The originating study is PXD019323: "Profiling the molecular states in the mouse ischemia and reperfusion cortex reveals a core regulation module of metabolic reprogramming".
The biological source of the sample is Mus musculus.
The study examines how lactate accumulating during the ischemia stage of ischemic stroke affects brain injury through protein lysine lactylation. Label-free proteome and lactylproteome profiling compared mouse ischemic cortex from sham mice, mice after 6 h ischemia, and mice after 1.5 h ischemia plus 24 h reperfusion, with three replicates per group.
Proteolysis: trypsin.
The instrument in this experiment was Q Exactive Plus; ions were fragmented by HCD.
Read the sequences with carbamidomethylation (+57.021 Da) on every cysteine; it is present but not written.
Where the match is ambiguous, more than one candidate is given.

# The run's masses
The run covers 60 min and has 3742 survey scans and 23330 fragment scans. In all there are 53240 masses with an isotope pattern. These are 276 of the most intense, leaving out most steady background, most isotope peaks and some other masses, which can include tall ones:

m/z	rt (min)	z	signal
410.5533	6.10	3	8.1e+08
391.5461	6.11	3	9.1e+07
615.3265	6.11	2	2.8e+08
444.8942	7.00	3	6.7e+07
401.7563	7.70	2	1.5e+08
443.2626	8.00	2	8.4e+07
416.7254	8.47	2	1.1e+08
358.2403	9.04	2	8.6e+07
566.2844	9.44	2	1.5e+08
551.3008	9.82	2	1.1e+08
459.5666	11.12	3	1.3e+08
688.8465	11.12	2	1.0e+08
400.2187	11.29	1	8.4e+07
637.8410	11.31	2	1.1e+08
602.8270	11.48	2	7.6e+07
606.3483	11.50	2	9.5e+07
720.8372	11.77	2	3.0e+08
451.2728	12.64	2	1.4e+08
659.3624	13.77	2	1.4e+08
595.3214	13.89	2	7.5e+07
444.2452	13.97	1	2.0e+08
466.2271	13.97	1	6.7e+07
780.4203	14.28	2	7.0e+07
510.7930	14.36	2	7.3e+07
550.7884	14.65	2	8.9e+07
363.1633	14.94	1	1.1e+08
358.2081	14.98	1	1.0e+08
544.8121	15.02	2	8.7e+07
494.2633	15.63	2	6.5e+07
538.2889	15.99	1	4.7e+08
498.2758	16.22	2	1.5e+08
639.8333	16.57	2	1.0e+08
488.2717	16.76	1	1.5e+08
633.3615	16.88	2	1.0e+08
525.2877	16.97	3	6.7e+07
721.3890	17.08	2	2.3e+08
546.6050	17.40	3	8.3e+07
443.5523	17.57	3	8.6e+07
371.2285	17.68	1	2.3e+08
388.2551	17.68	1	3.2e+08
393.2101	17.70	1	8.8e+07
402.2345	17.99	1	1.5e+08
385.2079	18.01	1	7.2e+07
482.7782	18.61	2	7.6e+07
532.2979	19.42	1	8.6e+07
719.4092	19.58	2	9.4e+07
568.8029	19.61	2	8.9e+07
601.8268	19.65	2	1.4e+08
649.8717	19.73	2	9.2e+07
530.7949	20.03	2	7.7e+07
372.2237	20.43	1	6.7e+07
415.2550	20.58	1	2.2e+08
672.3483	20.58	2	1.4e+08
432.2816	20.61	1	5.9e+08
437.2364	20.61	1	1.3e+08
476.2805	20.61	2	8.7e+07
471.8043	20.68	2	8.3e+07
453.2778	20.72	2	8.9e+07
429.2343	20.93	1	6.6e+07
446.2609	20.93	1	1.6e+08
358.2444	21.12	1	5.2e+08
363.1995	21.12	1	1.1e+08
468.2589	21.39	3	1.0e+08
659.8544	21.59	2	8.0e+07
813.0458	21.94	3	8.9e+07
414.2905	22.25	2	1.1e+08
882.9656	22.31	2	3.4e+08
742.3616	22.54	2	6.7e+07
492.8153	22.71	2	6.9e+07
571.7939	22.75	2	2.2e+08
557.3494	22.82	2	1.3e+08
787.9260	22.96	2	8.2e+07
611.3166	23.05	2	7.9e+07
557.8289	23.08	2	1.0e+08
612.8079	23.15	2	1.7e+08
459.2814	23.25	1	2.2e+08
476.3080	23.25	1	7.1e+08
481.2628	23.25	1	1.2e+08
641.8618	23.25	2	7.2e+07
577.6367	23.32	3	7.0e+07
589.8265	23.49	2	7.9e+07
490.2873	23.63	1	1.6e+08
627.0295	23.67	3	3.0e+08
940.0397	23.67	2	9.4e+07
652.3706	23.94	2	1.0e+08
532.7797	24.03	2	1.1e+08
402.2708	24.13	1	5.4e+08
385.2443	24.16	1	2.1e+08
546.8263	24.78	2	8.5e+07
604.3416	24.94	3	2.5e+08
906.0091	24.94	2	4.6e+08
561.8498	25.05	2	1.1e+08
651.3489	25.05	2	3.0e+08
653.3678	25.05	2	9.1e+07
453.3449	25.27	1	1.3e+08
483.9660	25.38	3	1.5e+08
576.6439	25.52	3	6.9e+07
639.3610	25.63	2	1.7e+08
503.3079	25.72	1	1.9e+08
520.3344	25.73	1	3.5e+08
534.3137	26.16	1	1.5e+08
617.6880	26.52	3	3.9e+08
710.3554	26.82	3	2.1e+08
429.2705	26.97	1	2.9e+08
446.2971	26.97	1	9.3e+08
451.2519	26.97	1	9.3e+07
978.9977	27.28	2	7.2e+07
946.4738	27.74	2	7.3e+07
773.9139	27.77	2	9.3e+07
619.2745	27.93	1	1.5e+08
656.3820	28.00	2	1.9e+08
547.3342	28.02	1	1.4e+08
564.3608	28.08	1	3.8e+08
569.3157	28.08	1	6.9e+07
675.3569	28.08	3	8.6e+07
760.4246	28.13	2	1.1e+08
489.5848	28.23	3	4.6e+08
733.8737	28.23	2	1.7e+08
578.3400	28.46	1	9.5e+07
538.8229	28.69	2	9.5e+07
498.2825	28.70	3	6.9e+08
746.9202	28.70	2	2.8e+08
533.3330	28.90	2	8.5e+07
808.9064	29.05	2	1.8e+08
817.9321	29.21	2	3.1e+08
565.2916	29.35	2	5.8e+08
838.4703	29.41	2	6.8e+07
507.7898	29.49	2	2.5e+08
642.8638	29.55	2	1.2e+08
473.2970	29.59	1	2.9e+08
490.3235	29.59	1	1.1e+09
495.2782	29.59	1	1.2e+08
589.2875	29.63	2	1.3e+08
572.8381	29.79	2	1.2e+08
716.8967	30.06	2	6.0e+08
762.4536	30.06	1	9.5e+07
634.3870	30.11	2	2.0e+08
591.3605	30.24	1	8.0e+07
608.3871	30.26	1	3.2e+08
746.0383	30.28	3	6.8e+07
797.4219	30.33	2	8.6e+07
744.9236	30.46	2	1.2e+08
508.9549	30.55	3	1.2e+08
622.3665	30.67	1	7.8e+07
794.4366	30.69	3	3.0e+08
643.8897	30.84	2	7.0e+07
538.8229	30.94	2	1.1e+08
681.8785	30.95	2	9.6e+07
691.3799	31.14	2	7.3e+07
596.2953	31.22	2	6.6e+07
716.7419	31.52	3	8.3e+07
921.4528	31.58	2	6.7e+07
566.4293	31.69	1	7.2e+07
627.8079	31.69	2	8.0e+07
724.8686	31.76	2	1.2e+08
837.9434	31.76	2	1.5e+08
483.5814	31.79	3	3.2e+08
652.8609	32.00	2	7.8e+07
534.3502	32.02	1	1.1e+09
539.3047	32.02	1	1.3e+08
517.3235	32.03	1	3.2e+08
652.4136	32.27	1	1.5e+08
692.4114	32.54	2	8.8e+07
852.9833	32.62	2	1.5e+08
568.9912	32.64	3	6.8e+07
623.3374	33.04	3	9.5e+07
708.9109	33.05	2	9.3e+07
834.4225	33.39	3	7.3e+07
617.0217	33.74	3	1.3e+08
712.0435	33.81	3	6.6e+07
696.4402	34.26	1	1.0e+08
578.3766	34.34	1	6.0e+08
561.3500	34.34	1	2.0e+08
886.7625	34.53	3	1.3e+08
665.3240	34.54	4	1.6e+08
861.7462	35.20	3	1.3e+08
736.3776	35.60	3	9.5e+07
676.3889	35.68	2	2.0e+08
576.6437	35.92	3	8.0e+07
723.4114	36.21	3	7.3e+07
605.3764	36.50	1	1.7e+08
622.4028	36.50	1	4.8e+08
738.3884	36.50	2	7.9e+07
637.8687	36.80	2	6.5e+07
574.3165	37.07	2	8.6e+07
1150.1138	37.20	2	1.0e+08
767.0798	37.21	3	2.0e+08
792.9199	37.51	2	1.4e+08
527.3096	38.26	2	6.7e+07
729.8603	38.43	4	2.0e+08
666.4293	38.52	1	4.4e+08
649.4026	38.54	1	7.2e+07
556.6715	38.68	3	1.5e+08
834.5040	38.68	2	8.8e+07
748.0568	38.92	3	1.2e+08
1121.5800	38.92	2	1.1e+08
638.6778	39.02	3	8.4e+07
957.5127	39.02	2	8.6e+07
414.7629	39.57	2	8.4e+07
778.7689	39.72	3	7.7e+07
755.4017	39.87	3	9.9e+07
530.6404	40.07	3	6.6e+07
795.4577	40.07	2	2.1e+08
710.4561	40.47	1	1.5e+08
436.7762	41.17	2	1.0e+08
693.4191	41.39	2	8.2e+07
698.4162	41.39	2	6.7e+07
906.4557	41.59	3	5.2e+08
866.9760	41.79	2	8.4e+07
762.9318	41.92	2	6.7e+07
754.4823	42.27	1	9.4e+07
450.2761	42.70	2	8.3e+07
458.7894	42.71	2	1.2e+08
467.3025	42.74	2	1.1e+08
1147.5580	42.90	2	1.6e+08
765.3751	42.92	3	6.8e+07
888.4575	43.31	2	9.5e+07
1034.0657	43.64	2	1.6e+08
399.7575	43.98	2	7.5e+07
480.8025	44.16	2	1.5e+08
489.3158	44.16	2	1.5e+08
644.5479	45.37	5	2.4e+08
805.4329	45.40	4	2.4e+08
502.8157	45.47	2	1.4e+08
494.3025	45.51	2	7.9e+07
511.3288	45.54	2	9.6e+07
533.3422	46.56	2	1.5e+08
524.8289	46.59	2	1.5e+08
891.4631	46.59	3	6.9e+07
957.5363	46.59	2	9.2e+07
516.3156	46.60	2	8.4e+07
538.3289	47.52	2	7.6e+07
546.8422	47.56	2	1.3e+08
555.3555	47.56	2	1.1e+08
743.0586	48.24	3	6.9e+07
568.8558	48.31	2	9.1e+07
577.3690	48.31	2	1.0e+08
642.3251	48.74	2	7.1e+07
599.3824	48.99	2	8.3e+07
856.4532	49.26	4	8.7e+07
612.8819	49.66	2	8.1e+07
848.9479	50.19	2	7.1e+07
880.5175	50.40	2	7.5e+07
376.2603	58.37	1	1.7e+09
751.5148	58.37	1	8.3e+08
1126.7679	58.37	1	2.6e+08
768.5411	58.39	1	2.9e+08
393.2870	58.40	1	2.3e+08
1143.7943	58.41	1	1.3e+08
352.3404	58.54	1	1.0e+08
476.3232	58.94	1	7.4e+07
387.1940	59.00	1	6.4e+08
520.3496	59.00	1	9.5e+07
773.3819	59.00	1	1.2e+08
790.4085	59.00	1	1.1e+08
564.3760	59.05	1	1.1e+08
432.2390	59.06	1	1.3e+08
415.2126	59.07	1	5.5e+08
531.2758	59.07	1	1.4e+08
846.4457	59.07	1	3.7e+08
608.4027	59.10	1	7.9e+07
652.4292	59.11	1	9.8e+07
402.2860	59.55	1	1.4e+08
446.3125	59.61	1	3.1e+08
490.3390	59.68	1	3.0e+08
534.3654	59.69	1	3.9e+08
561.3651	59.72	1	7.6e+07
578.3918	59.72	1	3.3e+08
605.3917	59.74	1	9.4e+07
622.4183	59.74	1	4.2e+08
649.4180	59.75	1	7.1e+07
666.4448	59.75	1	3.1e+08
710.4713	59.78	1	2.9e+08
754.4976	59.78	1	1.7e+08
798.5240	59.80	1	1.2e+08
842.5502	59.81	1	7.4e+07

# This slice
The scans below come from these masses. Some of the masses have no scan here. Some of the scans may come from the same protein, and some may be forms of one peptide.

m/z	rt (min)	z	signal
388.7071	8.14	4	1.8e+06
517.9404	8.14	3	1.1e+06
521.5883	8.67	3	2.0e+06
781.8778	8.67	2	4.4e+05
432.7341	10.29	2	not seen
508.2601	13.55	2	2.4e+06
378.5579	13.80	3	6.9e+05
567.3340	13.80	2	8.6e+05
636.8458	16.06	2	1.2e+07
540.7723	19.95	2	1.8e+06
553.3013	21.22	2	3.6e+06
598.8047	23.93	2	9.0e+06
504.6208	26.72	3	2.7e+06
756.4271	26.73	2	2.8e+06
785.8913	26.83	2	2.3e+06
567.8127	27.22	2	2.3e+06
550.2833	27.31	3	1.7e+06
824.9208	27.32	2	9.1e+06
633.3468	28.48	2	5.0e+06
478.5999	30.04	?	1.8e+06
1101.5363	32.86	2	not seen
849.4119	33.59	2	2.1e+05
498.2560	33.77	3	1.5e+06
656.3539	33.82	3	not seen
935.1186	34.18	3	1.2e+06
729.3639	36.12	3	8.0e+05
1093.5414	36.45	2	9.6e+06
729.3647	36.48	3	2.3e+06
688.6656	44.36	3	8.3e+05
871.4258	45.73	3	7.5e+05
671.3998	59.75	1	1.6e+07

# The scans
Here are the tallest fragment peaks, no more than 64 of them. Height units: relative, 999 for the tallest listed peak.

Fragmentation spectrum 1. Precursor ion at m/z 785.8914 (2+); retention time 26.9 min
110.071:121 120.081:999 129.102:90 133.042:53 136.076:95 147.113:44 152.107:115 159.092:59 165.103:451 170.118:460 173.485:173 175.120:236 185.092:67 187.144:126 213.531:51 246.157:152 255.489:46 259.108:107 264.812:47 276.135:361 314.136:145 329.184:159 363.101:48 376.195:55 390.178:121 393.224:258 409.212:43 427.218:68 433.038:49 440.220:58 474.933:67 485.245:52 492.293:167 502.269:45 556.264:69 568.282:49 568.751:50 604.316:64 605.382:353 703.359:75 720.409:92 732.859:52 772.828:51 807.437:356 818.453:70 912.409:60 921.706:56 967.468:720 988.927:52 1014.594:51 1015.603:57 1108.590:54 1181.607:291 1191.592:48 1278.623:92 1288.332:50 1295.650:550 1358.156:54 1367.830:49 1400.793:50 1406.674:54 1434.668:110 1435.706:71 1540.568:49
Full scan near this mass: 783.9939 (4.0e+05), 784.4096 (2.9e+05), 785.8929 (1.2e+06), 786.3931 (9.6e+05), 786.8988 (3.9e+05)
Top candidate: FQNK(hib)CSDIVFAR
Chance of being right: 0.90
Fragment matches: imm(F) = 120.08; imm(C(cam)) = 133.04; y1 = 175.12; y2 = 246.16; b2-NH3 = 259.11; b2 = 276.14; internal NK(hib) = 329.18; y3-NH3 = 376.20; b3 = 390.18; y3 = 393.22; y4 = 492.29; b4 = 604.32; y5 = 605.38; y11-H2O^2 = 703.36; y6 = 720.41; y7 = 807.44; y8 = 967.47; y9 = 1181.61; y10-NH3 = 1278.62; y10 = 1295.65; y11-NH3 = 1406.67

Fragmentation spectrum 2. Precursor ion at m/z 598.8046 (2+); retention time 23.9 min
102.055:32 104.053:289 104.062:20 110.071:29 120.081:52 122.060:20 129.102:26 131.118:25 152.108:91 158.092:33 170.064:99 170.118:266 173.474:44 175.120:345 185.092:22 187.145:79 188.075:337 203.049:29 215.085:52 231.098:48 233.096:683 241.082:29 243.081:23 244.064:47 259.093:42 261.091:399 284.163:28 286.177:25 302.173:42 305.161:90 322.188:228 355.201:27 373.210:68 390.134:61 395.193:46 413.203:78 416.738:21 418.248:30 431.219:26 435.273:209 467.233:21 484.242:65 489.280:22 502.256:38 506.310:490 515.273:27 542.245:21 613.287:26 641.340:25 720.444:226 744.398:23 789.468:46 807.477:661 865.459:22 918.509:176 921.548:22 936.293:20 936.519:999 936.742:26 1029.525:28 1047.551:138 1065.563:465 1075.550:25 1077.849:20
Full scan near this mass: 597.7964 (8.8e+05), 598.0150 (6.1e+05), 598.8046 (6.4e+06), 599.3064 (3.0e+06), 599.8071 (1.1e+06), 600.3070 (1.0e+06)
Top candidate: MEESK(hib)ALFR
Chance of being right: 0.90
Fragment matches: imm(E) = 102.06; imm(M) = 104.05; imm(F) = 120.08; y1-NH3 = 158.09; y1 = 175.12; internal EE-CO = 231.10; a2 = 233.10; internal EE-H2O = 241.08; b2-H2O = 243.08; internal EE = 259.09; b2 = 261.09; internal SK(hib)-H2O = 284.16; internal K(hib)A = 286.18; internal SK(hib) = 302.17; y2-NH3 = 305.16; y2 = 322.19; internal SK(hib)A-H2O = 355.20; internal SK(hib)A = 373.21; b3 = 390.13; internal ESK(hib)-H2O = 413.20; y3-NH3 = 418.25; internal ESK(hib) = 431.22; y3 = 435.27; y4-NH3 = 489.28; internal ESK(hib)A = 502.26; y4 = 506.31; y5 = 720.44; y6-H2O = 789.47; y6 = 807.48; y7-H2O = 918.51; y7 = 936.52; y8-H2O = 1047.55; y8 = 1065.56

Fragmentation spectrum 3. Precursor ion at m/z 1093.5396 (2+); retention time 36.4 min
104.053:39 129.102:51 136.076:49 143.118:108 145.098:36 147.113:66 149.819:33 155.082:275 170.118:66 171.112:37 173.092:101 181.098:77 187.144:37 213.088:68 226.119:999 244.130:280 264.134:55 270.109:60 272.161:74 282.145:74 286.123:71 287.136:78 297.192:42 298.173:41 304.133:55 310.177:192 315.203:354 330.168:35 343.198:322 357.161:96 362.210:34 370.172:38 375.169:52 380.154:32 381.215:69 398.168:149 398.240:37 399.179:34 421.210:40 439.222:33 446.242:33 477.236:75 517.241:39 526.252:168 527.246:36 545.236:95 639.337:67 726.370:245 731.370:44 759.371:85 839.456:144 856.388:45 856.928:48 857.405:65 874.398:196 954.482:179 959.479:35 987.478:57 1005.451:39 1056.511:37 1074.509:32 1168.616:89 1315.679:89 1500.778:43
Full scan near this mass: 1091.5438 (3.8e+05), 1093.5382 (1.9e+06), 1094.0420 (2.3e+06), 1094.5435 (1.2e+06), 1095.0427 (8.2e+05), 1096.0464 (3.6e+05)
Top candidate: ATAVMPDGQFK(hib)DISLSEYK
Chance of being right: 0.90
Fragment matches: imm(M) = 104.05; y1-H2O = 129.10; imm(Y) = 136.08; internal AV-CO = 143.12; a2 = 145.10; y1 = 147.11; b2-H2O = 155.08; internal AV = 171.11; b2 = 173.09; internal PD = 213.09; b3-H2O = 226.12; b3 = 244.13; internal PDG = 270.11; internal TAV = 272.16; y2 = 310.18; a4 = 315.20; internal K(hib)D = 330.17; b4 = 343.20; internal FK(hib) = 362.21; internal PDGQ = 398.17; y3-H2O = 421.21; y3 = 439.22; internal FK(hib)D = 477.24; y4 = 526.25; internal PDGQF = 545.24; y5 = 639.34; y6 = 726.37; internal PDGQFK(hib) = 759.37; y7 = 839.46; y14^2 = 856.93; y8 = 954.48; y9 = 1168.62; y10 = 1315.68; y12 = 1500.78

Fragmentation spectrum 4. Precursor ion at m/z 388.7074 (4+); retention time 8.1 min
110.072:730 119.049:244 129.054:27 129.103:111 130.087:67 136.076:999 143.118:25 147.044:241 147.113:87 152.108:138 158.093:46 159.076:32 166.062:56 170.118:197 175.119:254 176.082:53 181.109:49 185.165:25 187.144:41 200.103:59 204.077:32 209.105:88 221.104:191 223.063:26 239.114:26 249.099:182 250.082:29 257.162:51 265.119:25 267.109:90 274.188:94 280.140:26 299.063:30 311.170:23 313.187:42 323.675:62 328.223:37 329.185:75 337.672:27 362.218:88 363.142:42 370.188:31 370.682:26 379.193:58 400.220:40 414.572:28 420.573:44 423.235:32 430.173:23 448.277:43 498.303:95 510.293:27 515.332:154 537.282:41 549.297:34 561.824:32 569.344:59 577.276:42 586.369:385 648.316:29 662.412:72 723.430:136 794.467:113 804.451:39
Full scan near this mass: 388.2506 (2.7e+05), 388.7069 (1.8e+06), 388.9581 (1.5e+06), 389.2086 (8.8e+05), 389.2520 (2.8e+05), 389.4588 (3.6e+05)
Top candidate: YEHNK(hib)AHAQLVR
Chance of being right: 0.85
Not ruled out: none of these [0.15]
Fragment matches: imm(H) = 110.07; imm(Y) = 136.08; y1-NH3 = 158.09; y1 = 175.12; internal AH-CO = 181.11; internal AQ = 200.10; internal AH = 209.11; internal EH-CO = 239.11; internal EH-H2O = 249.10; y2-NH3 = 257.16; a2 = 265.12; internal EH = 267.11; y2 = 274.19; internal AHA = 280.14; internal AQL = 313.19; internal NK(hib) = 329.19; y6^2 = 362.22; internal NK(hib)A = 400.22; y10^3 = 420.57; internal K(hib)AH = 423.24; b3 = 430.17; y4-NH3 = 498.30; y4 = 515.33; internal HNK(hib)A = 537.28; y9^2 = 561.82; y5-NH3 = 569.34; y5 = 586.37; y6 = 723.43; y7 = 794.47

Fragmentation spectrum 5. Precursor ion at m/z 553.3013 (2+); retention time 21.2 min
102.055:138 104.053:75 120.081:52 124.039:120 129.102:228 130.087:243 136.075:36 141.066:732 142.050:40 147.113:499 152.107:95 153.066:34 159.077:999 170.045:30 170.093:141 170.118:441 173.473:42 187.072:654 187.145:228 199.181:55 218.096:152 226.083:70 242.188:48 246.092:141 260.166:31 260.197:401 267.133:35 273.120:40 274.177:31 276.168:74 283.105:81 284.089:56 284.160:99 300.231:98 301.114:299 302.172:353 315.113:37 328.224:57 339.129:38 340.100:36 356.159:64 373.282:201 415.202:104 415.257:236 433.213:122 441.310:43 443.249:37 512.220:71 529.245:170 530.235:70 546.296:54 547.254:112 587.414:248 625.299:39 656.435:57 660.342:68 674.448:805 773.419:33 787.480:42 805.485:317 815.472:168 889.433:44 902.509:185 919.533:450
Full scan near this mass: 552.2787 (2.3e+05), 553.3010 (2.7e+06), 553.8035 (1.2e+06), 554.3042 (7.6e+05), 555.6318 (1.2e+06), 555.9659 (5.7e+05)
Top candidate: GENMSK(hib)ILK
Chance of being right: 0.90
Fragment matches: imm(E) = 102.06; imm(M) = 104.05; y1-H2O = 129.10; y1-NH3 = 130.09; y1 = 147.11; a2 = 159.08; b2 = 187.07; internal NM-CO = 218.10; y2-H2O = 242.19; internal NM = 246.09; y2 = 260.20; a3 = 273.12; internal SK(hib)-CO = 274.18; b3-H2O = 283.11; b3-NH3 = 284.09; internal SK(hib)-H2O = 284.16; internal K(hib)I-CO = 300.23; b3 = 301.11; internal SK(hib) = 302.17; internal K(hib)I = 328.22; y3 = 373.28; internal MSK(hib)-H2O = 415.20; internal SK(hib)I = 415.26; internal MSK(hib) = 433.21; internal K(hib)IL = 441.31; internal MSK(hib)I = 546.30; internal NMSK(hib) = 547.25; y4 = 587.41; y5-H2O = 656.44; y5 = 674.45; y6-H2O = 787.48; y6 = 805.49; y7-NH3 = 902.51; y7 = 919.53

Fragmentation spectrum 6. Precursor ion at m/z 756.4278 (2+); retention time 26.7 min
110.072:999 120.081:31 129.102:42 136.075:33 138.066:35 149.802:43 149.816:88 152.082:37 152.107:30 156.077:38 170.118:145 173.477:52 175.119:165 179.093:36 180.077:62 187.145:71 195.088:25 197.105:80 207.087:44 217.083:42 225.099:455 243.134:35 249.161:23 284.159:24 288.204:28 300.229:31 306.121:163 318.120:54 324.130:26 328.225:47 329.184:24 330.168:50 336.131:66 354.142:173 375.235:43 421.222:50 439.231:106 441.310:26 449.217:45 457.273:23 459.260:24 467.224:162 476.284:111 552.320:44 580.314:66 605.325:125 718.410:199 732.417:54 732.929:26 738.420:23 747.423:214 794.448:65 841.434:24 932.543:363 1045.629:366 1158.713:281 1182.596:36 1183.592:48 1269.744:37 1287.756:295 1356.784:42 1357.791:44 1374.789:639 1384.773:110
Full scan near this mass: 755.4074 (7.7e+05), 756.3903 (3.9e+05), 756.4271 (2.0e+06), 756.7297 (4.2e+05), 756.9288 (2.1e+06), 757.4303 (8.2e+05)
Top candidate: HSEIIK(hib)LETSIR
Chance of being right: 0.90
Fragment matches: imm(H) = 110.07; y1 = 175.12; a2 = 197.11; b2-H2O = 207.09; internal SE = 217.08; b2 = 225.10; internal EI = 243.13; y2 = 288.20; internal IK(hib)-CO = 300.23; internal IK(hib) = 328.23; internal SEI = 330.17; b3-H2O = 336.13; b3 = 354.14; y3 = 375.24; a4 = 439.23; internal IIK(hib) = 441.31; b4-H2O = 449.22; y4-NH3 = 459.26; b4 = 467.22; y4 = 476.28; a5 = 552.32; b5 = 580.31; y5 = 605.33; y6 = 718.41; p-H2O^2 = 747.42; b6 = 794.45; y7 = 932.54; y8 = 1045.63; y9 = 1158.71; y10-H2O = 1269.74; y10 = 1287.76; y11-H2O = 1356.78; y11-H2O 13C = 1357.79; y11 = 1374.79

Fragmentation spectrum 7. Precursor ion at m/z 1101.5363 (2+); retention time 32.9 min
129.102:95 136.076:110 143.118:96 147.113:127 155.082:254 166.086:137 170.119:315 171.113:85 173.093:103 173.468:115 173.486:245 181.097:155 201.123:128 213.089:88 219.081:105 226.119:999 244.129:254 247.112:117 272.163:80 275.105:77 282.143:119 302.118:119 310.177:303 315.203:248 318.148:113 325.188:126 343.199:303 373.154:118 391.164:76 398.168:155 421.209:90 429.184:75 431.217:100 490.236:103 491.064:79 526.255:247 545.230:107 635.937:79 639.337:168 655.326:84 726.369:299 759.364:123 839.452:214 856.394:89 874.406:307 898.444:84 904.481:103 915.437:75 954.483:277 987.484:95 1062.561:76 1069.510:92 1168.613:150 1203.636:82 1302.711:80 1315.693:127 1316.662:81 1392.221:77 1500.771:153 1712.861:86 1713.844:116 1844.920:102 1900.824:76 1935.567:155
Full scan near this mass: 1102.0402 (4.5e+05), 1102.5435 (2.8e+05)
Against scan 3, the neutral mass is about 15.99 Da heavier. The peaks in common include that scan's y4, y5, y6, y7, y8, y9, y10 and y12.
Top candidate: ATAVM(ox)PDGQFK(hib)DISLSEYK
Chance of being right: 0.90
Fragment matches: y1-H2O = 129.10; imm(Y) = 136.08; internal AV-CO = 143.12; y1 = 147.11; b2-H2O = 155.08; internal AV = 171.11; b2 = 173.09; internal IS = 201.12; internal PD = 213.09; b3-H2O = 226.12; b3 = 244.13; internal VM(ox) = 247.11; internal TAV = 272.16; y2 = 310.18; a4 = 315.20; internal AVM(ox) = 318.15; b4-H2O = 325.19; b4 = 343.20; internal PDGQ = 398.17; y3-H2O = 421.21; b5 = 490.24; y4 = 526.26; y5 = 639.34; y6 = 726.37; y7 = 839.45; y8 = 954.48; y9 = 1168.61; y10 = 1315.69; y12 = 1500.77; y14 = 1712.86

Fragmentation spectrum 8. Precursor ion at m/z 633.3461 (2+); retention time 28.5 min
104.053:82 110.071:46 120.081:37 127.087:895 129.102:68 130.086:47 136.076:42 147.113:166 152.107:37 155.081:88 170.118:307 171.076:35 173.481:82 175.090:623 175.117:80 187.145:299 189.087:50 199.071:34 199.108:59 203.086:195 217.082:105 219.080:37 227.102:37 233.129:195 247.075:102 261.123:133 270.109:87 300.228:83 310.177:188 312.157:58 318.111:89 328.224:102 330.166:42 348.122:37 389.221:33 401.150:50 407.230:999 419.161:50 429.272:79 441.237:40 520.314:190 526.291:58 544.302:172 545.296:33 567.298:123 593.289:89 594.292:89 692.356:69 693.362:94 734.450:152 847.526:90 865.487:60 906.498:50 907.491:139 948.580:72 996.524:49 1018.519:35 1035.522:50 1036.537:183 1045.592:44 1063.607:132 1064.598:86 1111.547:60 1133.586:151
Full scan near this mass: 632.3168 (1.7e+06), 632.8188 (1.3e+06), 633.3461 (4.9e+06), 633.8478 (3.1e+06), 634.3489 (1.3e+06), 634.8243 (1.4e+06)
Top candidate: AMDTLK(hib)IPYK
Chance of being right: 0.90
Fragment matches: imm(M) = 104.05; y1-H2O = 129.10; y1-NH3 = 130.09; imm(Y) = 136.08; y1 = 147.11; a2 = 175.09; b2 = 203.09; y2 = 310.18; internal DTL-H2O = 312.16; b3 = 318.11; internal DTL = 330.17; internal MDT = 348.12; y3-H2O = 389.22; b4-H2O = 401.15; y3 = 407.23; b4 = 419.16; internal TLK(hib) = 429.27; y4 = 520.31; internal DTLK(hib) = 544.30; y5 = 734.45; y6 = 847.53; y7 = 948.58; y8-H2O = 1045.59; y8 = 1063.61

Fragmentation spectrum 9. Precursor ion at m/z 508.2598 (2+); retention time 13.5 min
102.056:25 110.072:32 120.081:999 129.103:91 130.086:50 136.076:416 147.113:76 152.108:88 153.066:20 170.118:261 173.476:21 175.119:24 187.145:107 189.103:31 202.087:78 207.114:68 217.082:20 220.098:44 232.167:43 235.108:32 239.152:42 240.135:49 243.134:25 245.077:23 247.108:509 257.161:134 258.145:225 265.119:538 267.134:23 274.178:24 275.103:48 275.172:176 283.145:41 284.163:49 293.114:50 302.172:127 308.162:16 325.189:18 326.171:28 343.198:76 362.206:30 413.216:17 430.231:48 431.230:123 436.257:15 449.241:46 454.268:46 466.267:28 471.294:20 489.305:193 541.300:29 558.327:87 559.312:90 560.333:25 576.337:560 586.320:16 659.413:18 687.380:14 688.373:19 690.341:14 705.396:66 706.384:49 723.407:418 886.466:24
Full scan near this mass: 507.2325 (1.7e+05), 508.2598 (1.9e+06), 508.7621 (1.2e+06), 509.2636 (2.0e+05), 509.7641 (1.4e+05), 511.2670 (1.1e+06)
Top candidate: EYFSK(hib)QK
Chance of being right: 0.90
Fragment matches: a1 = 102.06; imm(F) = 120.08; y1-H2O = 129.10; y1-NH3 = 130.09; imm(Y) = 136.08; y1 = 147.11; internal FS-CO = 207.11; internal FS = 235.11; y2-H2O = 257.16; y2-NH3 = 258.15; a2 = 265.12; internal SK(hib)-CO = 274.18; b2-H2O = 275.10; y2 = 275.17; internal SK(hib)-H2O = 284.16; b2 = 293.11; internal SK(hib) = 302.17; internal K(hib)Q = 343.20; y5^2 = 362.21; internal SK(hib)Q = 430.23; internal FSK(hib)-H2O = 431.23; internal FSK(hib) = 449.24; y3-H2O = 471.29; y3 = 489.31; y4-H2O = 558.33; y4-NH3 = 559.31; y4 = 576.34; y5-H2O = 705.40; y5-NH3 = 706.38; y5 = 723.41; y6 = 886.47

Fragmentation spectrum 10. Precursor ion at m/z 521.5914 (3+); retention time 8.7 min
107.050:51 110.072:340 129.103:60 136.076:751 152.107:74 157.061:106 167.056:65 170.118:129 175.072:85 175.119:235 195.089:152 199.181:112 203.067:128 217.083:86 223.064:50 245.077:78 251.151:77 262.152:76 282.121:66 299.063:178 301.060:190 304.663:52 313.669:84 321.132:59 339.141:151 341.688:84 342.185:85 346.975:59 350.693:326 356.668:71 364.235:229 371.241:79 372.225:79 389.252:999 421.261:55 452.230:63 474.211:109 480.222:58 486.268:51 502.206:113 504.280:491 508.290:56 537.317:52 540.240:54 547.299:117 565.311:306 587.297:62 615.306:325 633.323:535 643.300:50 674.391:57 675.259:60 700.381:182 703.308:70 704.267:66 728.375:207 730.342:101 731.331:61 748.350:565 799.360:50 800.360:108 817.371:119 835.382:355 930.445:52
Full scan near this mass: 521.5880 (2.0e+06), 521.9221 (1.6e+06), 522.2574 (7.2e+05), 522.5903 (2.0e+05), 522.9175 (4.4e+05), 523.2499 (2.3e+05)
Top candidate: IIHGSGYSDEDK(hib)R
Chance of being right: 0.90
Fragment matches: imm(H) = 110.07; imm(Y) = 136.08; internal SD-CO = 175.07; y1 = 175.12; internal HG = 195.09; a2 = 199.18; internal SD = 203.07; internal DE-CO = 217.08; internal DE = 245.08; internal IH = 251.15; internal HGS = 282.12; internal HGSG = 339.14; b3 = 364.24; y2-H2O = 371.24; y2-NH3 = 372.23; y2 = 389.25; b4 = 421.26; y3-H2O = 486.27; y3 = 504.28; b5 = 508.29; a6 = 537.32; b6-H2O = 547.30; b6 = 565.31; y4-H2O = 615.31; y4 = 633.32; a7 = 700.38; b7 = 728.38; y5-H2O = 730.34; y5-NH3 = 731.33; y5 = 748.35; y6-H2O = 817.37; y6 = 835.38

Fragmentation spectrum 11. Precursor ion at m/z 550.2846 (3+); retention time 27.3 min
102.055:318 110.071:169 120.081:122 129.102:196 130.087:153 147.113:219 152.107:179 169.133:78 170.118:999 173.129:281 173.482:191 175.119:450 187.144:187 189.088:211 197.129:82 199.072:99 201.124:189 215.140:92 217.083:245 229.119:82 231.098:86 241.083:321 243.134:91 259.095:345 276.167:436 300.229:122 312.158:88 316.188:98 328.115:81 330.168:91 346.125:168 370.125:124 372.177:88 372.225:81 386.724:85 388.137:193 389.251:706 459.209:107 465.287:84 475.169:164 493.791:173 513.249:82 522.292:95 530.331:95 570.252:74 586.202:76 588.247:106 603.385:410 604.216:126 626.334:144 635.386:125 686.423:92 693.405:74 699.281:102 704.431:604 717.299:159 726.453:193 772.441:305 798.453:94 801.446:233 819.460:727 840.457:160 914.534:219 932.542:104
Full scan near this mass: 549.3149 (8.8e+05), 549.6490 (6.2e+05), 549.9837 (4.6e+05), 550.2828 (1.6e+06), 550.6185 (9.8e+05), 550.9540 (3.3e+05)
Top candidate: ISEEEELDTK(hib)LTR
Chance of being right: 0.90
Fragment matches: imm(E) = 102.06; a2 = 173.13; y1 = 175.12; internal LT-CO = 187.14; internal SE-CO = 189.09; internal LT-H2O = 197.13; internal SE-H2O = 199.07; b2 = 201.12; internal LT = 215.14; internal SE = 217.08; internal LD = 229.12; internal EE-CO = 231.10; internal EE-H2O = 241.08; internal EL = 243.13; internal EE = 259.10; y2 = 276.17; b3-H2O = 312.16; internal TK(hib) = 316.19; internal SEE-H2O = 328.12; b3 = 330.17; internal SEE = 346.13; internal EEE-H2O = 370.13; internal EEL = 372.18; y3-NH3 = 372.23; internal EEE = 388.14; y3 = 389.25; b4 = 459.21; internal SEEE = 475.17; y8-H2O^2 = 522.29; b5 = 588.25; y4 = 603.39; y5-H2O = 686.42; b6-H2O = 699.28; y5 = 704.43; b6 = 717.30; y6-H2O = 801.45; y6 = 819.46; y7-H2O = 914.53; y7 = 932.54

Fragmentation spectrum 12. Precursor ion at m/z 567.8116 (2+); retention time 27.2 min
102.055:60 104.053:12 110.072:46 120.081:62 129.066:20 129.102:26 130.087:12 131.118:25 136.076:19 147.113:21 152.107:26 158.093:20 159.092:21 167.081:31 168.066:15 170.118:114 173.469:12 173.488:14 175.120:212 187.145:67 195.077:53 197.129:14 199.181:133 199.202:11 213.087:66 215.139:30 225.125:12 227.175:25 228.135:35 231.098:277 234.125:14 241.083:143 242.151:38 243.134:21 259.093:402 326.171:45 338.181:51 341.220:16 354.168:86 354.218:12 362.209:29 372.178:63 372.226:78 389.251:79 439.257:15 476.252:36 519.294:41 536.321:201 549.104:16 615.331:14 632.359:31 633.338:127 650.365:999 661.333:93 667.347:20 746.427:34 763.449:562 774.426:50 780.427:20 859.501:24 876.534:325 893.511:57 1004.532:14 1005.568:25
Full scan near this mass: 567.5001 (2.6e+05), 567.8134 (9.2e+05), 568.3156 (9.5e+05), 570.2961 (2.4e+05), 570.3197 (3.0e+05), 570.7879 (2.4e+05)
Top candidate: EELINFK(hib)R
Chance of being right: 0.90
Fragment matches: a1 = 102.06; imm(F) = 120.08; y1-NH3 = 158.09; y1 = 175.12; internal LI-CO = 199.18; internal EL-CO = 215.14; internal EL-H2O = 225.13; internal LI = 227.18; internal IN = 228.14; a2 = 231.10; b2-H2O = 241.08; internal EL = 243.13; b2 = 259.09; internal LIN = 341.22; b3-H2O = 354.17; internal FK(hib) = 362.21; b3 = 372.18; y2-NH3 = 372.23; y2 = 389.25; internal NFK(hib) = 476.25; y3-NH3 = 519.29; y3 = 536.32; y4-H2O = 632.36; y4-NH3 = 633.34; y4 = 650.37; y5-NH3 = 746.43; y5 = 763.45; y6-NH3 = 859.50; y6 = 876.53; y7 = 1005.57

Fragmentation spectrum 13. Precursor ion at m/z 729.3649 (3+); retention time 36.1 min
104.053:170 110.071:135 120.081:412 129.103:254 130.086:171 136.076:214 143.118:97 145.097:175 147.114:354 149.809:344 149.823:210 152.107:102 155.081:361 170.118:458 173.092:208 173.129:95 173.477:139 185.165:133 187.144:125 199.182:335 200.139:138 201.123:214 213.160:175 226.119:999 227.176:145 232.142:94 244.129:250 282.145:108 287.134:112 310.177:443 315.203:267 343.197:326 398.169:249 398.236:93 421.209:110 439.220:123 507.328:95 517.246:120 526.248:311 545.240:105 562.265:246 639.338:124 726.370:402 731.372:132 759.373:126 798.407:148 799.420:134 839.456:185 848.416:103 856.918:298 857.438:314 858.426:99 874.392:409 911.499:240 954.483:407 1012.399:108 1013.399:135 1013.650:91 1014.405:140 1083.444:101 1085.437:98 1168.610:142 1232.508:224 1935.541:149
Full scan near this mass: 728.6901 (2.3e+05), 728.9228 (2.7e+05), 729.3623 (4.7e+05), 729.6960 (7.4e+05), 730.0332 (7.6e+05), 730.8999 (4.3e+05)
The same neutral mass as scan 3, in a different charge state and at about the same time. Shared peaks include that scan's y3, y4, y5, y6, y7, y8, y9 and y14^2.
Top candidate: ATAVMPDGQFK(hib)DISLSEYK
Chance of being right: 0.90
Fragment matches: imm(M) = 104.05; imm(F) = 120.08; y1-H2O = 129.10; y1-NH3 = 130.09; imm(Y) = 136.08; a2 = 145.10; y1 = 147.11; b2-H2O = 155.08; b2 = 173.09; internal IS-CO = 173.13; internal IS = 201.12; b3-H2O = 226.12; b3 = 244.13; y2 = 310.18; a4 = 315.20; b4 = 343.20; internal PDGQ = 398.17; y3-H2O = 421.21; y3 = 439.22; y4 = 526.25; internal PDGQF = 545.24; y5 = 639.34; y6 = 726.37; internal PDGQFK(hib) = 759.37; y7 = 839.46; y14-NH3^2 = 848.42; y14^2 = 856.92; y8 = 954.48; y9 = 1168.61

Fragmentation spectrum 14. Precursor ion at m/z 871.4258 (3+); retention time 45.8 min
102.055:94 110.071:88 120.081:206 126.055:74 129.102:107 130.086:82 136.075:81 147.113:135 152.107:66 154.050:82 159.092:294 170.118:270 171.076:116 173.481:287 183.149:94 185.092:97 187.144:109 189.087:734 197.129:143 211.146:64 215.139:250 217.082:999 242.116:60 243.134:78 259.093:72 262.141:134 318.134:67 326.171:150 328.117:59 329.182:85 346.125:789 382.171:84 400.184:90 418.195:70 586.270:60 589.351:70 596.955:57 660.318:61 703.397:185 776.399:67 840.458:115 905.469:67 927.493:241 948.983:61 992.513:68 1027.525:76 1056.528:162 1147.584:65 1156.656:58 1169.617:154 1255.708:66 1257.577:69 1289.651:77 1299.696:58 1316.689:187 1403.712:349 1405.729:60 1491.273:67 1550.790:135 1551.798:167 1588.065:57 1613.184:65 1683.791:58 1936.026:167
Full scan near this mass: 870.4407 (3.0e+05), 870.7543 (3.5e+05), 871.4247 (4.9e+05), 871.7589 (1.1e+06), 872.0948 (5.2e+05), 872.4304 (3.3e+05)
Top candidate: SEEITTGSAWFSFLESHNK(hib)LDK
Chance of being right: 0.90
Fragment matches: imm(E) = 102.06; imm(H) = 110.07; imm(F) = 120.08; y1-H2O = 129.10; y1-NH3 = 130.09; y1 = 147.11; imm(W) = 159.09; internal IT-CO = 187.14; a2 = 189.09; internal IT-H2O = 197.13; internal IT = 215.14; b2 = 217.08; internal EI = 243.13; internal EE = 259.09; y2 = 262.14; a3 = 318.13; b3-H2O = 328.12; internal NK(hib) = 329.18; b3 = 346.13; y4 = 589.35; y5 = 703.40; y6 = 840.46; y7 = 927.49; y8 = 1056.53; y9 = 1169.62; y10 = 1316.69; y11 = 1403.71; y12 = 1550.79; y12 13C = 1551.80

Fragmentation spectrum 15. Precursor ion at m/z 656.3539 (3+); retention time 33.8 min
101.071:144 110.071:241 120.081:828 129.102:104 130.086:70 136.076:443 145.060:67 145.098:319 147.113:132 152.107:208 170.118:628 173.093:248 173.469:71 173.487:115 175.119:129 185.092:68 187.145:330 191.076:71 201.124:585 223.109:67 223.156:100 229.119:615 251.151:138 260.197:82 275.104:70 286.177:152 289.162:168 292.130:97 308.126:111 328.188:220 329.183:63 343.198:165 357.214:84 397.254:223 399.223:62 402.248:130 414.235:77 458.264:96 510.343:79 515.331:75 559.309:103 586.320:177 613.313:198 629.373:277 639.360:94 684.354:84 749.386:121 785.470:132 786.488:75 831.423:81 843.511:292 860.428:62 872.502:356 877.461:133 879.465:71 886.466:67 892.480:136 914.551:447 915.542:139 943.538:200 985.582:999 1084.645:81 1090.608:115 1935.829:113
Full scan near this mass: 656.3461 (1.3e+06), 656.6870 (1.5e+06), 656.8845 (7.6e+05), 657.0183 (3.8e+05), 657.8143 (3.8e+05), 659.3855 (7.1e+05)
Top candidate: TAAK(hib)QYQFASGAFLHIK
Chance of being right: 0.80
Not ruled out: none of these [0.20]
Fragment matches: imm(Q) = 101.07; imm(H) = 110.07; imm(F) = 120.08; y1-H2O = 129.10; y1-NH3 = 130.09; imm(Y) = 136.08; a2 = 145.10; y1 = 147.11; b2 = 173.09; y2 = 260.20; internal AAK(hib) = 357.21; y3 = 397.25; internal AK(hib)Q = 414.24; b4 = 458.26; y4 = 510.34; b5 = 586.32; b6 = 749.39; y7 = 785.47; y8 = 872.50; y9 = 943.54; y10 = 1090.61

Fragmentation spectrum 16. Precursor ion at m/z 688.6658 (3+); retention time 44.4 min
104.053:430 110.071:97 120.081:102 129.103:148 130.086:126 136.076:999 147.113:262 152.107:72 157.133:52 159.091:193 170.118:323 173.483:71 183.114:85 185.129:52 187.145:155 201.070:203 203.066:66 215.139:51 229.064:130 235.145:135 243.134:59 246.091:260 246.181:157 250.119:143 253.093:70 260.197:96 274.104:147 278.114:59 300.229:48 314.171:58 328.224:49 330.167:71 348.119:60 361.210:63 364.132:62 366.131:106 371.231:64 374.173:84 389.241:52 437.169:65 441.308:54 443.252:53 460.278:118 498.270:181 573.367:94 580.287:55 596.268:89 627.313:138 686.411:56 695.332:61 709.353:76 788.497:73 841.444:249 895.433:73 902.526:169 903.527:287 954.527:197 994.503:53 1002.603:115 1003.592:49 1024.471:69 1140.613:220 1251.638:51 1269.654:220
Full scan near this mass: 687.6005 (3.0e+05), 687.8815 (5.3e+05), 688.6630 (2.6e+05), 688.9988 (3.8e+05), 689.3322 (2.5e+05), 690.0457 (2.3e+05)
Top candidate: MNYSDAIEWLK(hib)EHDVK
Chance of being right: 0.90
Fragment matches: imm(M) = 104.05; imm(H) = 110.07; y1-H2O = 129.10; y1-NH3 = 130.09; imm(Y) = 136.08; y1 = 147.11; internal AI-CO = 157.13; imm(W) = 159.09; internal AI = 185.13; internal SD = 203.07; internal IE-CO = 215.14; b2-NH3 = 229.06; internal IE = 243.13; b2 = 246.09; y2 = 246.18; internal NY-CO = 250.12; internal HD = 253.09; internal SDA = 274.10; internal NY = 278.11; internal LK(hib)-CO = 300.23; internal AIE = 314.17; internal LK(hib) = 328.22; internal YSD-H2O = 348.12; y3 = 361.21; internal YSD = 366.13; internal YSDA = 437.17; y4 = 498.27; internal K(hib)EHD = 596.27; y5 = 627.31; y6 = 841.44; y7 = 954.53; y8 = 1140.61; y9-H2O = 1251.64; y9 = 1269.65

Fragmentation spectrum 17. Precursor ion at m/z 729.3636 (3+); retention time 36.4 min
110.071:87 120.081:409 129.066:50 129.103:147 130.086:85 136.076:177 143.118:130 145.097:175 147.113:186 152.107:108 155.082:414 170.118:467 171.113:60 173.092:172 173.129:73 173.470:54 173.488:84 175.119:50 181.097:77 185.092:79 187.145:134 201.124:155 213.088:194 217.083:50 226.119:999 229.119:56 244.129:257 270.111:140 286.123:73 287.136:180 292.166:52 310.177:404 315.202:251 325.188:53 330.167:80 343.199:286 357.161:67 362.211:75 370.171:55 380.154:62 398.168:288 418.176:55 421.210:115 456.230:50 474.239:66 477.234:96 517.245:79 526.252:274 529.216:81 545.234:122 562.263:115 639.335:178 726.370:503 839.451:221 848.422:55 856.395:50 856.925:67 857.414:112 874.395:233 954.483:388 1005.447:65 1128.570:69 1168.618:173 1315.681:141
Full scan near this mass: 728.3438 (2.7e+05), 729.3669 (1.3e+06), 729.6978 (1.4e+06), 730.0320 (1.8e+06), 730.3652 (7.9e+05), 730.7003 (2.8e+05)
Same precursor as scan 13 and at about the same time. The peaks in common include scan 13's y2, y4, y5, y6, y7, y8, y9 and y14^2.
Top candidate: ATAVMPDGQFK(hib)DISLSEYK
Chance of being right: 0.90
Fragment matches: imm(F) = 120.08; y1-H2O = 129.10; y1-NH3 = 130.09; imm(Y) = 136.08; internal AV-CO = 143.12; a2 = 145.10; y1 = 147.11; b2-H2O = 155.08; internal AV = 171.11; b2 = 173.09; internal IS-CO = 173.13; internal PD-CO = 185.09; internal IS = 201.12; internal PD = 213.09; internal SE = 217.08; b3-H2O = 226.12; internal DI = 229.12; b3 = 244.13; internal PDG = 270.11; y2-H2O = 292.17; y2 = 310.18; a4 = 315.20; b4-H2O = 325.19; internal K(hib)D = 330.17; b4 = 343.20; internal FK(hib) = 362.21; internal PDGQ = 398.17; y3-H2O = 421.21; b5-H2O = 456.23; b5 = 474.24; internal FK(hib)D = 477.23; y4 = 526.25; internal PDGQF = 545.23; y5 = 639.34; y6 = 726.37; y7 = 839.45; y14^2 = 856.93; y8 = 954.48; y9 = 1168.62; y10 = 1315.68

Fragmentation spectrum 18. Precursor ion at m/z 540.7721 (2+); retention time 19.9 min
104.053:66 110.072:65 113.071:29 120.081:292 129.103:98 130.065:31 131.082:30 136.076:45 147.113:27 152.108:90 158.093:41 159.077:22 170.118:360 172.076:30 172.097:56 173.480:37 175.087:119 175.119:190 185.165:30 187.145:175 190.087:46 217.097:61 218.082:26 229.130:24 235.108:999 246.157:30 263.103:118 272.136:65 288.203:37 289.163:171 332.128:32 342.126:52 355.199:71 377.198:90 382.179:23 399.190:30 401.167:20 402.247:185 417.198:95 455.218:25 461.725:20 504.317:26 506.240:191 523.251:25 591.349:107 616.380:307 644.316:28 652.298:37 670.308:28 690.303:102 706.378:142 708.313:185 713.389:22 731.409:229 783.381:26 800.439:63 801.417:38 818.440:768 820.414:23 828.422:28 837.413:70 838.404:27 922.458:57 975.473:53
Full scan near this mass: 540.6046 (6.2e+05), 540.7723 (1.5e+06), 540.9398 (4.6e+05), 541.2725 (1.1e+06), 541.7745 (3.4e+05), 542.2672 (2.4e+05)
Top candidate: DFSDK(hib)INR
Chance of being right: 0.90
Fragment matches: imm(F) = 120.08; y1-NH3 = 158.09; y1 = 175.12; a2 = 235.11; b2 = 263.10; y2-NH3 = 272.14; y2 = 289.16; b3-H2O = 332.13; internal SDK(hib)-H2O = 399.19; y3 = 402.25; internal SDK(hib) = 417.20; y4 = 616.38; y5-H2O = 713.39; y5 = 731.41; y6-NH3 = 801.42; y6 = 818.44

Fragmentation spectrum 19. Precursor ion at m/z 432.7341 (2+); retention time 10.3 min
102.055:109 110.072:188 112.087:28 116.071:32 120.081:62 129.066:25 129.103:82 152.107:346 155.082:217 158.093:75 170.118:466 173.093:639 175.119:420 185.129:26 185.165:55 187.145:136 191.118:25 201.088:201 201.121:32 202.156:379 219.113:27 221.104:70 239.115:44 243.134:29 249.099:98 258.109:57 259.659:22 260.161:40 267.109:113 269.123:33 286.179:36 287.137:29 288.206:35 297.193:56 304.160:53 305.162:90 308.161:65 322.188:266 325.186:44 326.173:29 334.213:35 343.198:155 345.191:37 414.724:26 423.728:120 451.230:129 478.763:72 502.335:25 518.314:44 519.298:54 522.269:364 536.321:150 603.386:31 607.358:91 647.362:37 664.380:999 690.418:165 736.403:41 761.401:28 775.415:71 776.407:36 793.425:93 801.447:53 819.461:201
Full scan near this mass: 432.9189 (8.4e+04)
Top candidate: AEGAK(hib)FR
Chance of being right: 0.90
Fragment matches: imm(E) = 102.06; imm(R-NH3) = 112.09; imm(F) = 120.08; internal GA = 129.07; y1-NH3 = 158.09; a2 = 173.09; y1 = 175.12; b2 = 201.09; b3 = 258.11; internal AK(hib) = 286.18; y2-NH3 = 305.16; y2 = 322.19; internal GAK(hib) = 343.20; p-H2O^2 = 423.73; y3-H2O = 518.31; y3-NH3 = 519.30; y3 = 536.32; y4 = 607.36; y5 = 664.38; y6-H2O = 775.42; y6 = 793.43

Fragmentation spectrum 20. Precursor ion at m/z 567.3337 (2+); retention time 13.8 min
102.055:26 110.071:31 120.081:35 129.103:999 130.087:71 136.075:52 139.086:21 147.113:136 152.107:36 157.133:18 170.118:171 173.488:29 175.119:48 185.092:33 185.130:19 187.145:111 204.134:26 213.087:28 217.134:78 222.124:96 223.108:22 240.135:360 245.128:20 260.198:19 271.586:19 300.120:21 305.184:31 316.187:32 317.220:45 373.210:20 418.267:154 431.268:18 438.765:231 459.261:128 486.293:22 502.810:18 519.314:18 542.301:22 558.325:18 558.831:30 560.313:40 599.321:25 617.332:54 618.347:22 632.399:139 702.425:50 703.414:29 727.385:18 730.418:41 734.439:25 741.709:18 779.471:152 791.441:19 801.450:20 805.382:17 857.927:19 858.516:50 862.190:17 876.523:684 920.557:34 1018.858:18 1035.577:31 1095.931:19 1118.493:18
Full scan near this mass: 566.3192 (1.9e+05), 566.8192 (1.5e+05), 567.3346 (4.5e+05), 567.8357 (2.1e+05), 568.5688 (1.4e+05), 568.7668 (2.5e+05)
Top candidate: EKPFK(hib)TGLK
Chance of being right: 0.90
Fragment matches: a1 = 102.06; imm(F) = 120.08; y1-H2O = 129.10; y1-NH3 = 130.09; y1 = 147.11; internal PF-CO = 217.13; b2-H2O = 240.14; internal PF = 245.13; y2 = 260.20; internal K(hib)T = 316.19; y3 = 317.22; internal K(hib)TG = 373.21; y4 = 418.27; y7^2 = 438.77; internal PFK(hib) = 459.26; internal K(hib)TGL = 486.29; y8^2 = 502.81; p-H2O^2 = 558.33; internal PFK(hib)T = 560.31; internal PFK(hib)TG = 617.33; y5 = 632.40; internal PFK(hib)TGL = 730.42; y6 = 779.47; y7-H2O = 858.52; y7 = 876.52

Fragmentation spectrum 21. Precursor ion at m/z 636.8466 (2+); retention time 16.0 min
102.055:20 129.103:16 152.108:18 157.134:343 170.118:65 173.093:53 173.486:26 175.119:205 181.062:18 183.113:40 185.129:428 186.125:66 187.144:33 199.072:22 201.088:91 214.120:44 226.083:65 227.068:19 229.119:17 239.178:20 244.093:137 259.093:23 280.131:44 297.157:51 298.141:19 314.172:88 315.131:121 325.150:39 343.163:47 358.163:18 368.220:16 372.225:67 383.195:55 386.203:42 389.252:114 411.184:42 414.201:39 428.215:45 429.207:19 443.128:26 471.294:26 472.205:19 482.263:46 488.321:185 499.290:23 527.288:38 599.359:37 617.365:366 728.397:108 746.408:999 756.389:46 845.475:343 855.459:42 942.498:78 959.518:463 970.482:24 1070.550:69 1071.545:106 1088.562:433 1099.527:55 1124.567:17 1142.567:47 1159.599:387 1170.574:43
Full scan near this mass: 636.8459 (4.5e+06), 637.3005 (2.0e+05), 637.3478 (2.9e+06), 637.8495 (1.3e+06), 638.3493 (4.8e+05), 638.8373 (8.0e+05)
Top candidate: IAENVEEVK(hib)R
Chance of being right: 0.90
Fragment matches: imm(E) = 102.06; a2 = 157.13; internal AE-CO = 173.09; y1 = 175.12; b2 = 185.13; internal NV-CO = 186.13; internal AE = 201.09; internal NV = 214.12; internal EN-H2O = 226.08; internal VE = 229.12; internal EN = 244.09; internal EE = 259.09; b3 = 314.17; internal AEN = 315.13; internal ENV-H2O = 325.15; internal ENV = 343.16; internal VEE = 358.16; y2-NH3 = 372.23; y2 = 389.25; b4-NH3 = 411.18; internal AENV = 414.20; b4 = 428.22; y3-NH3 = 471.29; internal ENVE = 472.21; y3 = 488.32; a5 = 499.29; b5 = 527.29; y4-H2O = 599.36; y4 = 617.37; y5-H2O = 728.40; y5 = 746.41; y6 = 845.48; y7-NH3 = 942.50; y7 = 959.52; y8-H2O = 1070.55; y8-NH3 = 1071.55; y8 = 1088.56; y9-NH3 = 1142.57; y9 = 1159.60

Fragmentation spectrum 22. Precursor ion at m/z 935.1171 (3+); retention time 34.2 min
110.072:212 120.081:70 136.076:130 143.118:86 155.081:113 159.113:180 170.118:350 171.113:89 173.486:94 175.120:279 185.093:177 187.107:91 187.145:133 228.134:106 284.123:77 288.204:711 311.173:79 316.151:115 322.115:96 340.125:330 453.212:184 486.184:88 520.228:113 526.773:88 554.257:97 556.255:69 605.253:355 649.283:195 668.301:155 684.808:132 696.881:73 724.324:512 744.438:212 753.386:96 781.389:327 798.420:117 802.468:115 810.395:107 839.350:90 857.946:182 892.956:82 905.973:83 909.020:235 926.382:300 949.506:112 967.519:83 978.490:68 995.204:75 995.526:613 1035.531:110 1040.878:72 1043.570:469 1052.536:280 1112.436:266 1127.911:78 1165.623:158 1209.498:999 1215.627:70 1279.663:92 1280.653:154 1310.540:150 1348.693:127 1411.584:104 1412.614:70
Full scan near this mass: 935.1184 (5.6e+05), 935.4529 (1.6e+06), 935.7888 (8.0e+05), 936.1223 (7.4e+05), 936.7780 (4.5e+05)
Top candidate: DSHITNLK(hib)GLNLTTPGESDGFCANR
Chance of being right: 0.90
Fragment matches: imm(H) = 110.07; imm(F) = 120.08; internal GL-CO = 143.12; internal PG = 155.08; internal GL = 171.11; y1 = 175.12; internal NL = 228.13; internal PGE = 284.12; b3-H2O = 322.12; b3 = 340.13; b4 = 453.21; internal PGESD = 486.18; y4 = 520.23; b9^2 = 526.77; b5 = 554.26; y11^2 = 605.25; b6 = 668.30; b12^2 = 696.88; y6 = 724.32; a7 = 753.39; b7 = 781.39; y7 = 839.35; y8 = 926.38; a8 = 967.52; b8-NH3 = 978.49; b8 = 995.53; b9 = 1052.54; y10 = 1112.44; b10 = 1165.62; y11 = 1209.50; b11 = 1279.66; y12 = 1310.54; y13 = 1411.58

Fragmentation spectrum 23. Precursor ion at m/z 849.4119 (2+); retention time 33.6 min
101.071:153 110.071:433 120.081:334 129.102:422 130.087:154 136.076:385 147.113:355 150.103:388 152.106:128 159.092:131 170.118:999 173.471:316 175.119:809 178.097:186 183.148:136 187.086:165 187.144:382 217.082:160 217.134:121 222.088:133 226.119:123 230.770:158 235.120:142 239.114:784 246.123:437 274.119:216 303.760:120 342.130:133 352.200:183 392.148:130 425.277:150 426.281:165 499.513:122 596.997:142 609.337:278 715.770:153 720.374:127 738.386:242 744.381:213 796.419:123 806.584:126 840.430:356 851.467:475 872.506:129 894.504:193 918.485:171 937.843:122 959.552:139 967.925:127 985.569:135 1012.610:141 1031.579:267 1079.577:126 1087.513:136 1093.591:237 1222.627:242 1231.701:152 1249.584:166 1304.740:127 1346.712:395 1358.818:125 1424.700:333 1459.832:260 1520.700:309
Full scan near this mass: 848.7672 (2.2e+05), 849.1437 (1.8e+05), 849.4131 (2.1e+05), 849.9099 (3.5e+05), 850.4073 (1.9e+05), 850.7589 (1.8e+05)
Top candidate: SWDSEEILEGYK(hib)R
Chance of being right: 0.90
Fragment matches: imm(Y) = 136.08; imm(W) = 159.09; y1 = 175.12; a2 = 246.12; b2 = 274.12; y4 = 609.34; y5-H2O = 720.37; y5 = 738.39; y6 = 851.47; y8 = 1093.59; y9 = 1222.63; y11 = 1424.70

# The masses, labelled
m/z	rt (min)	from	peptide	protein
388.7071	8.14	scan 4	YEHNK(hib)AHAQLVR	Gnaq
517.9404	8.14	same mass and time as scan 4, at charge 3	YEHNK(hib)AHAQLVR	Gnaq
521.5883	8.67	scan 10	IIHGSGYSDEDK(hib)R	Gnaq
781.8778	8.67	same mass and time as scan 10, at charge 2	IIHGSGYSDEDK(hib)R	Gnaq
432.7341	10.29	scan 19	AEGAK(hib)FR	Pdcd6ip
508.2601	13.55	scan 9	EYFSK(hib)QK	Prdx1
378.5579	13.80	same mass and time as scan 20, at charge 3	EKPFK(hib)TGLK	Nars1
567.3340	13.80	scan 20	EKPFK(hib)TGLK	Nars1
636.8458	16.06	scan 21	IAENVEEVK(hib)R	Stx1a
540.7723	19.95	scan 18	DFSDK(hib)INR	Pdcd6ip
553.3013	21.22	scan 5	GENMSK(hib)ILK	Nars1
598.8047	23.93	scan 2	MEESK(hib)ALFR	Gnaq (or a close relative)
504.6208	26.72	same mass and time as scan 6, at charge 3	HSEIIK(hib)LETSIR	Stx1a
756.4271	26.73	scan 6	HSEIIK(hib)LETSIR	Stx1a
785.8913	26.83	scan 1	FQNK(hib)CSDIVFAR	Pdcd6ip
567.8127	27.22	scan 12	EELINFK(hib)R	Snx5
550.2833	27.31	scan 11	ISEEEELDTK(hib)LTR	Pea15
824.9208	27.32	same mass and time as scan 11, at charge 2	ISEEEELDTK(hib)LTR	Pea15
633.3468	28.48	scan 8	AMDTLK(hib)IPYK	Gnaq
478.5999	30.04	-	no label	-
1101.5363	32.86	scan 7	ATAVM(ox)PDGQFK(hib)DISLSEYK	Prdx1
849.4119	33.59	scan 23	SWDSEEILEGYK(hib)R	Nars1
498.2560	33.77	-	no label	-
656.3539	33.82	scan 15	TAAK(hib)QYQFASGAFLHIK (uncertain)	Pdcd6ip, if the peptide is right
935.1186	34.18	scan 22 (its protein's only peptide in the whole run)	DSHITNLK(hib)GLNLTTPGESDGFCANR	Coro7 (rests on one peptide)
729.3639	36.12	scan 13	ATAVMPDGQFK(hib)DISLSEYK	Prdx1
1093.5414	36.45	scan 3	ATAVMPDGQFK(hib)DISLSEYK	Prdx1
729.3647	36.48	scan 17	ATAVMPDGQFK(hib)DISLSEYK	Prdx1
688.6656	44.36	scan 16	MNYSDAIEWLK(hib)EHDVK	Nars1
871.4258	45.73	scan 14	SEEITTGSAWFSFLESHNK(hib)LDK	Pea15
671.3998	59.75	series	probably an ethoxylated polymer, in a series 44.026 Da apart in neutral mass	-

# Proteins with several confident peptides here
- Scans 1, 18 and 19: 3 peptides of Programmed cell death 6-interacting protein (Pdcd6ip, Q9WU78). These scans cover residues 299-306, 490-496 and 687-698 of its 869 residues. Scan 15 may belong here too.
- Scans 2, 4, 8 and 10: 4 peptides of Guanine nucleotide-binding protein G(q) subunit alpha (Gnaq, P21279). These scans cover residues 61-73, 93-114 and 248-256 of its 359 residues. 1 of the peptides could also come from a close relative.
- Scans 3, 7, 9, 13 and 17: 2 peptides of Peroxiredoxin-1 (Prdx1, P35700). These scans cover residues 17-35 and 193-199 of its 199 residues.
- Scans 5, 16, 20 and 23: 4 peptides of Asparagine--tRNA ligase, cytoplasmic (Nars1, Q8BP47). These scans cover residues 34-42, 250-258, 402-417 and 490-502 of its 559 residues.
- Scans 6 and 21: 2 peptides of Syntaxin-1A (Stx1a, O35526). These scans cover residues 47-56 and 199-210 of its 288 residues.
- Scans 11 and 14: 2 peptides of Astrocytic phosphoprotein PEA-15 (Pea15, Q62048). These scans cover residues 36-57 and 89-101 of its 130 residues.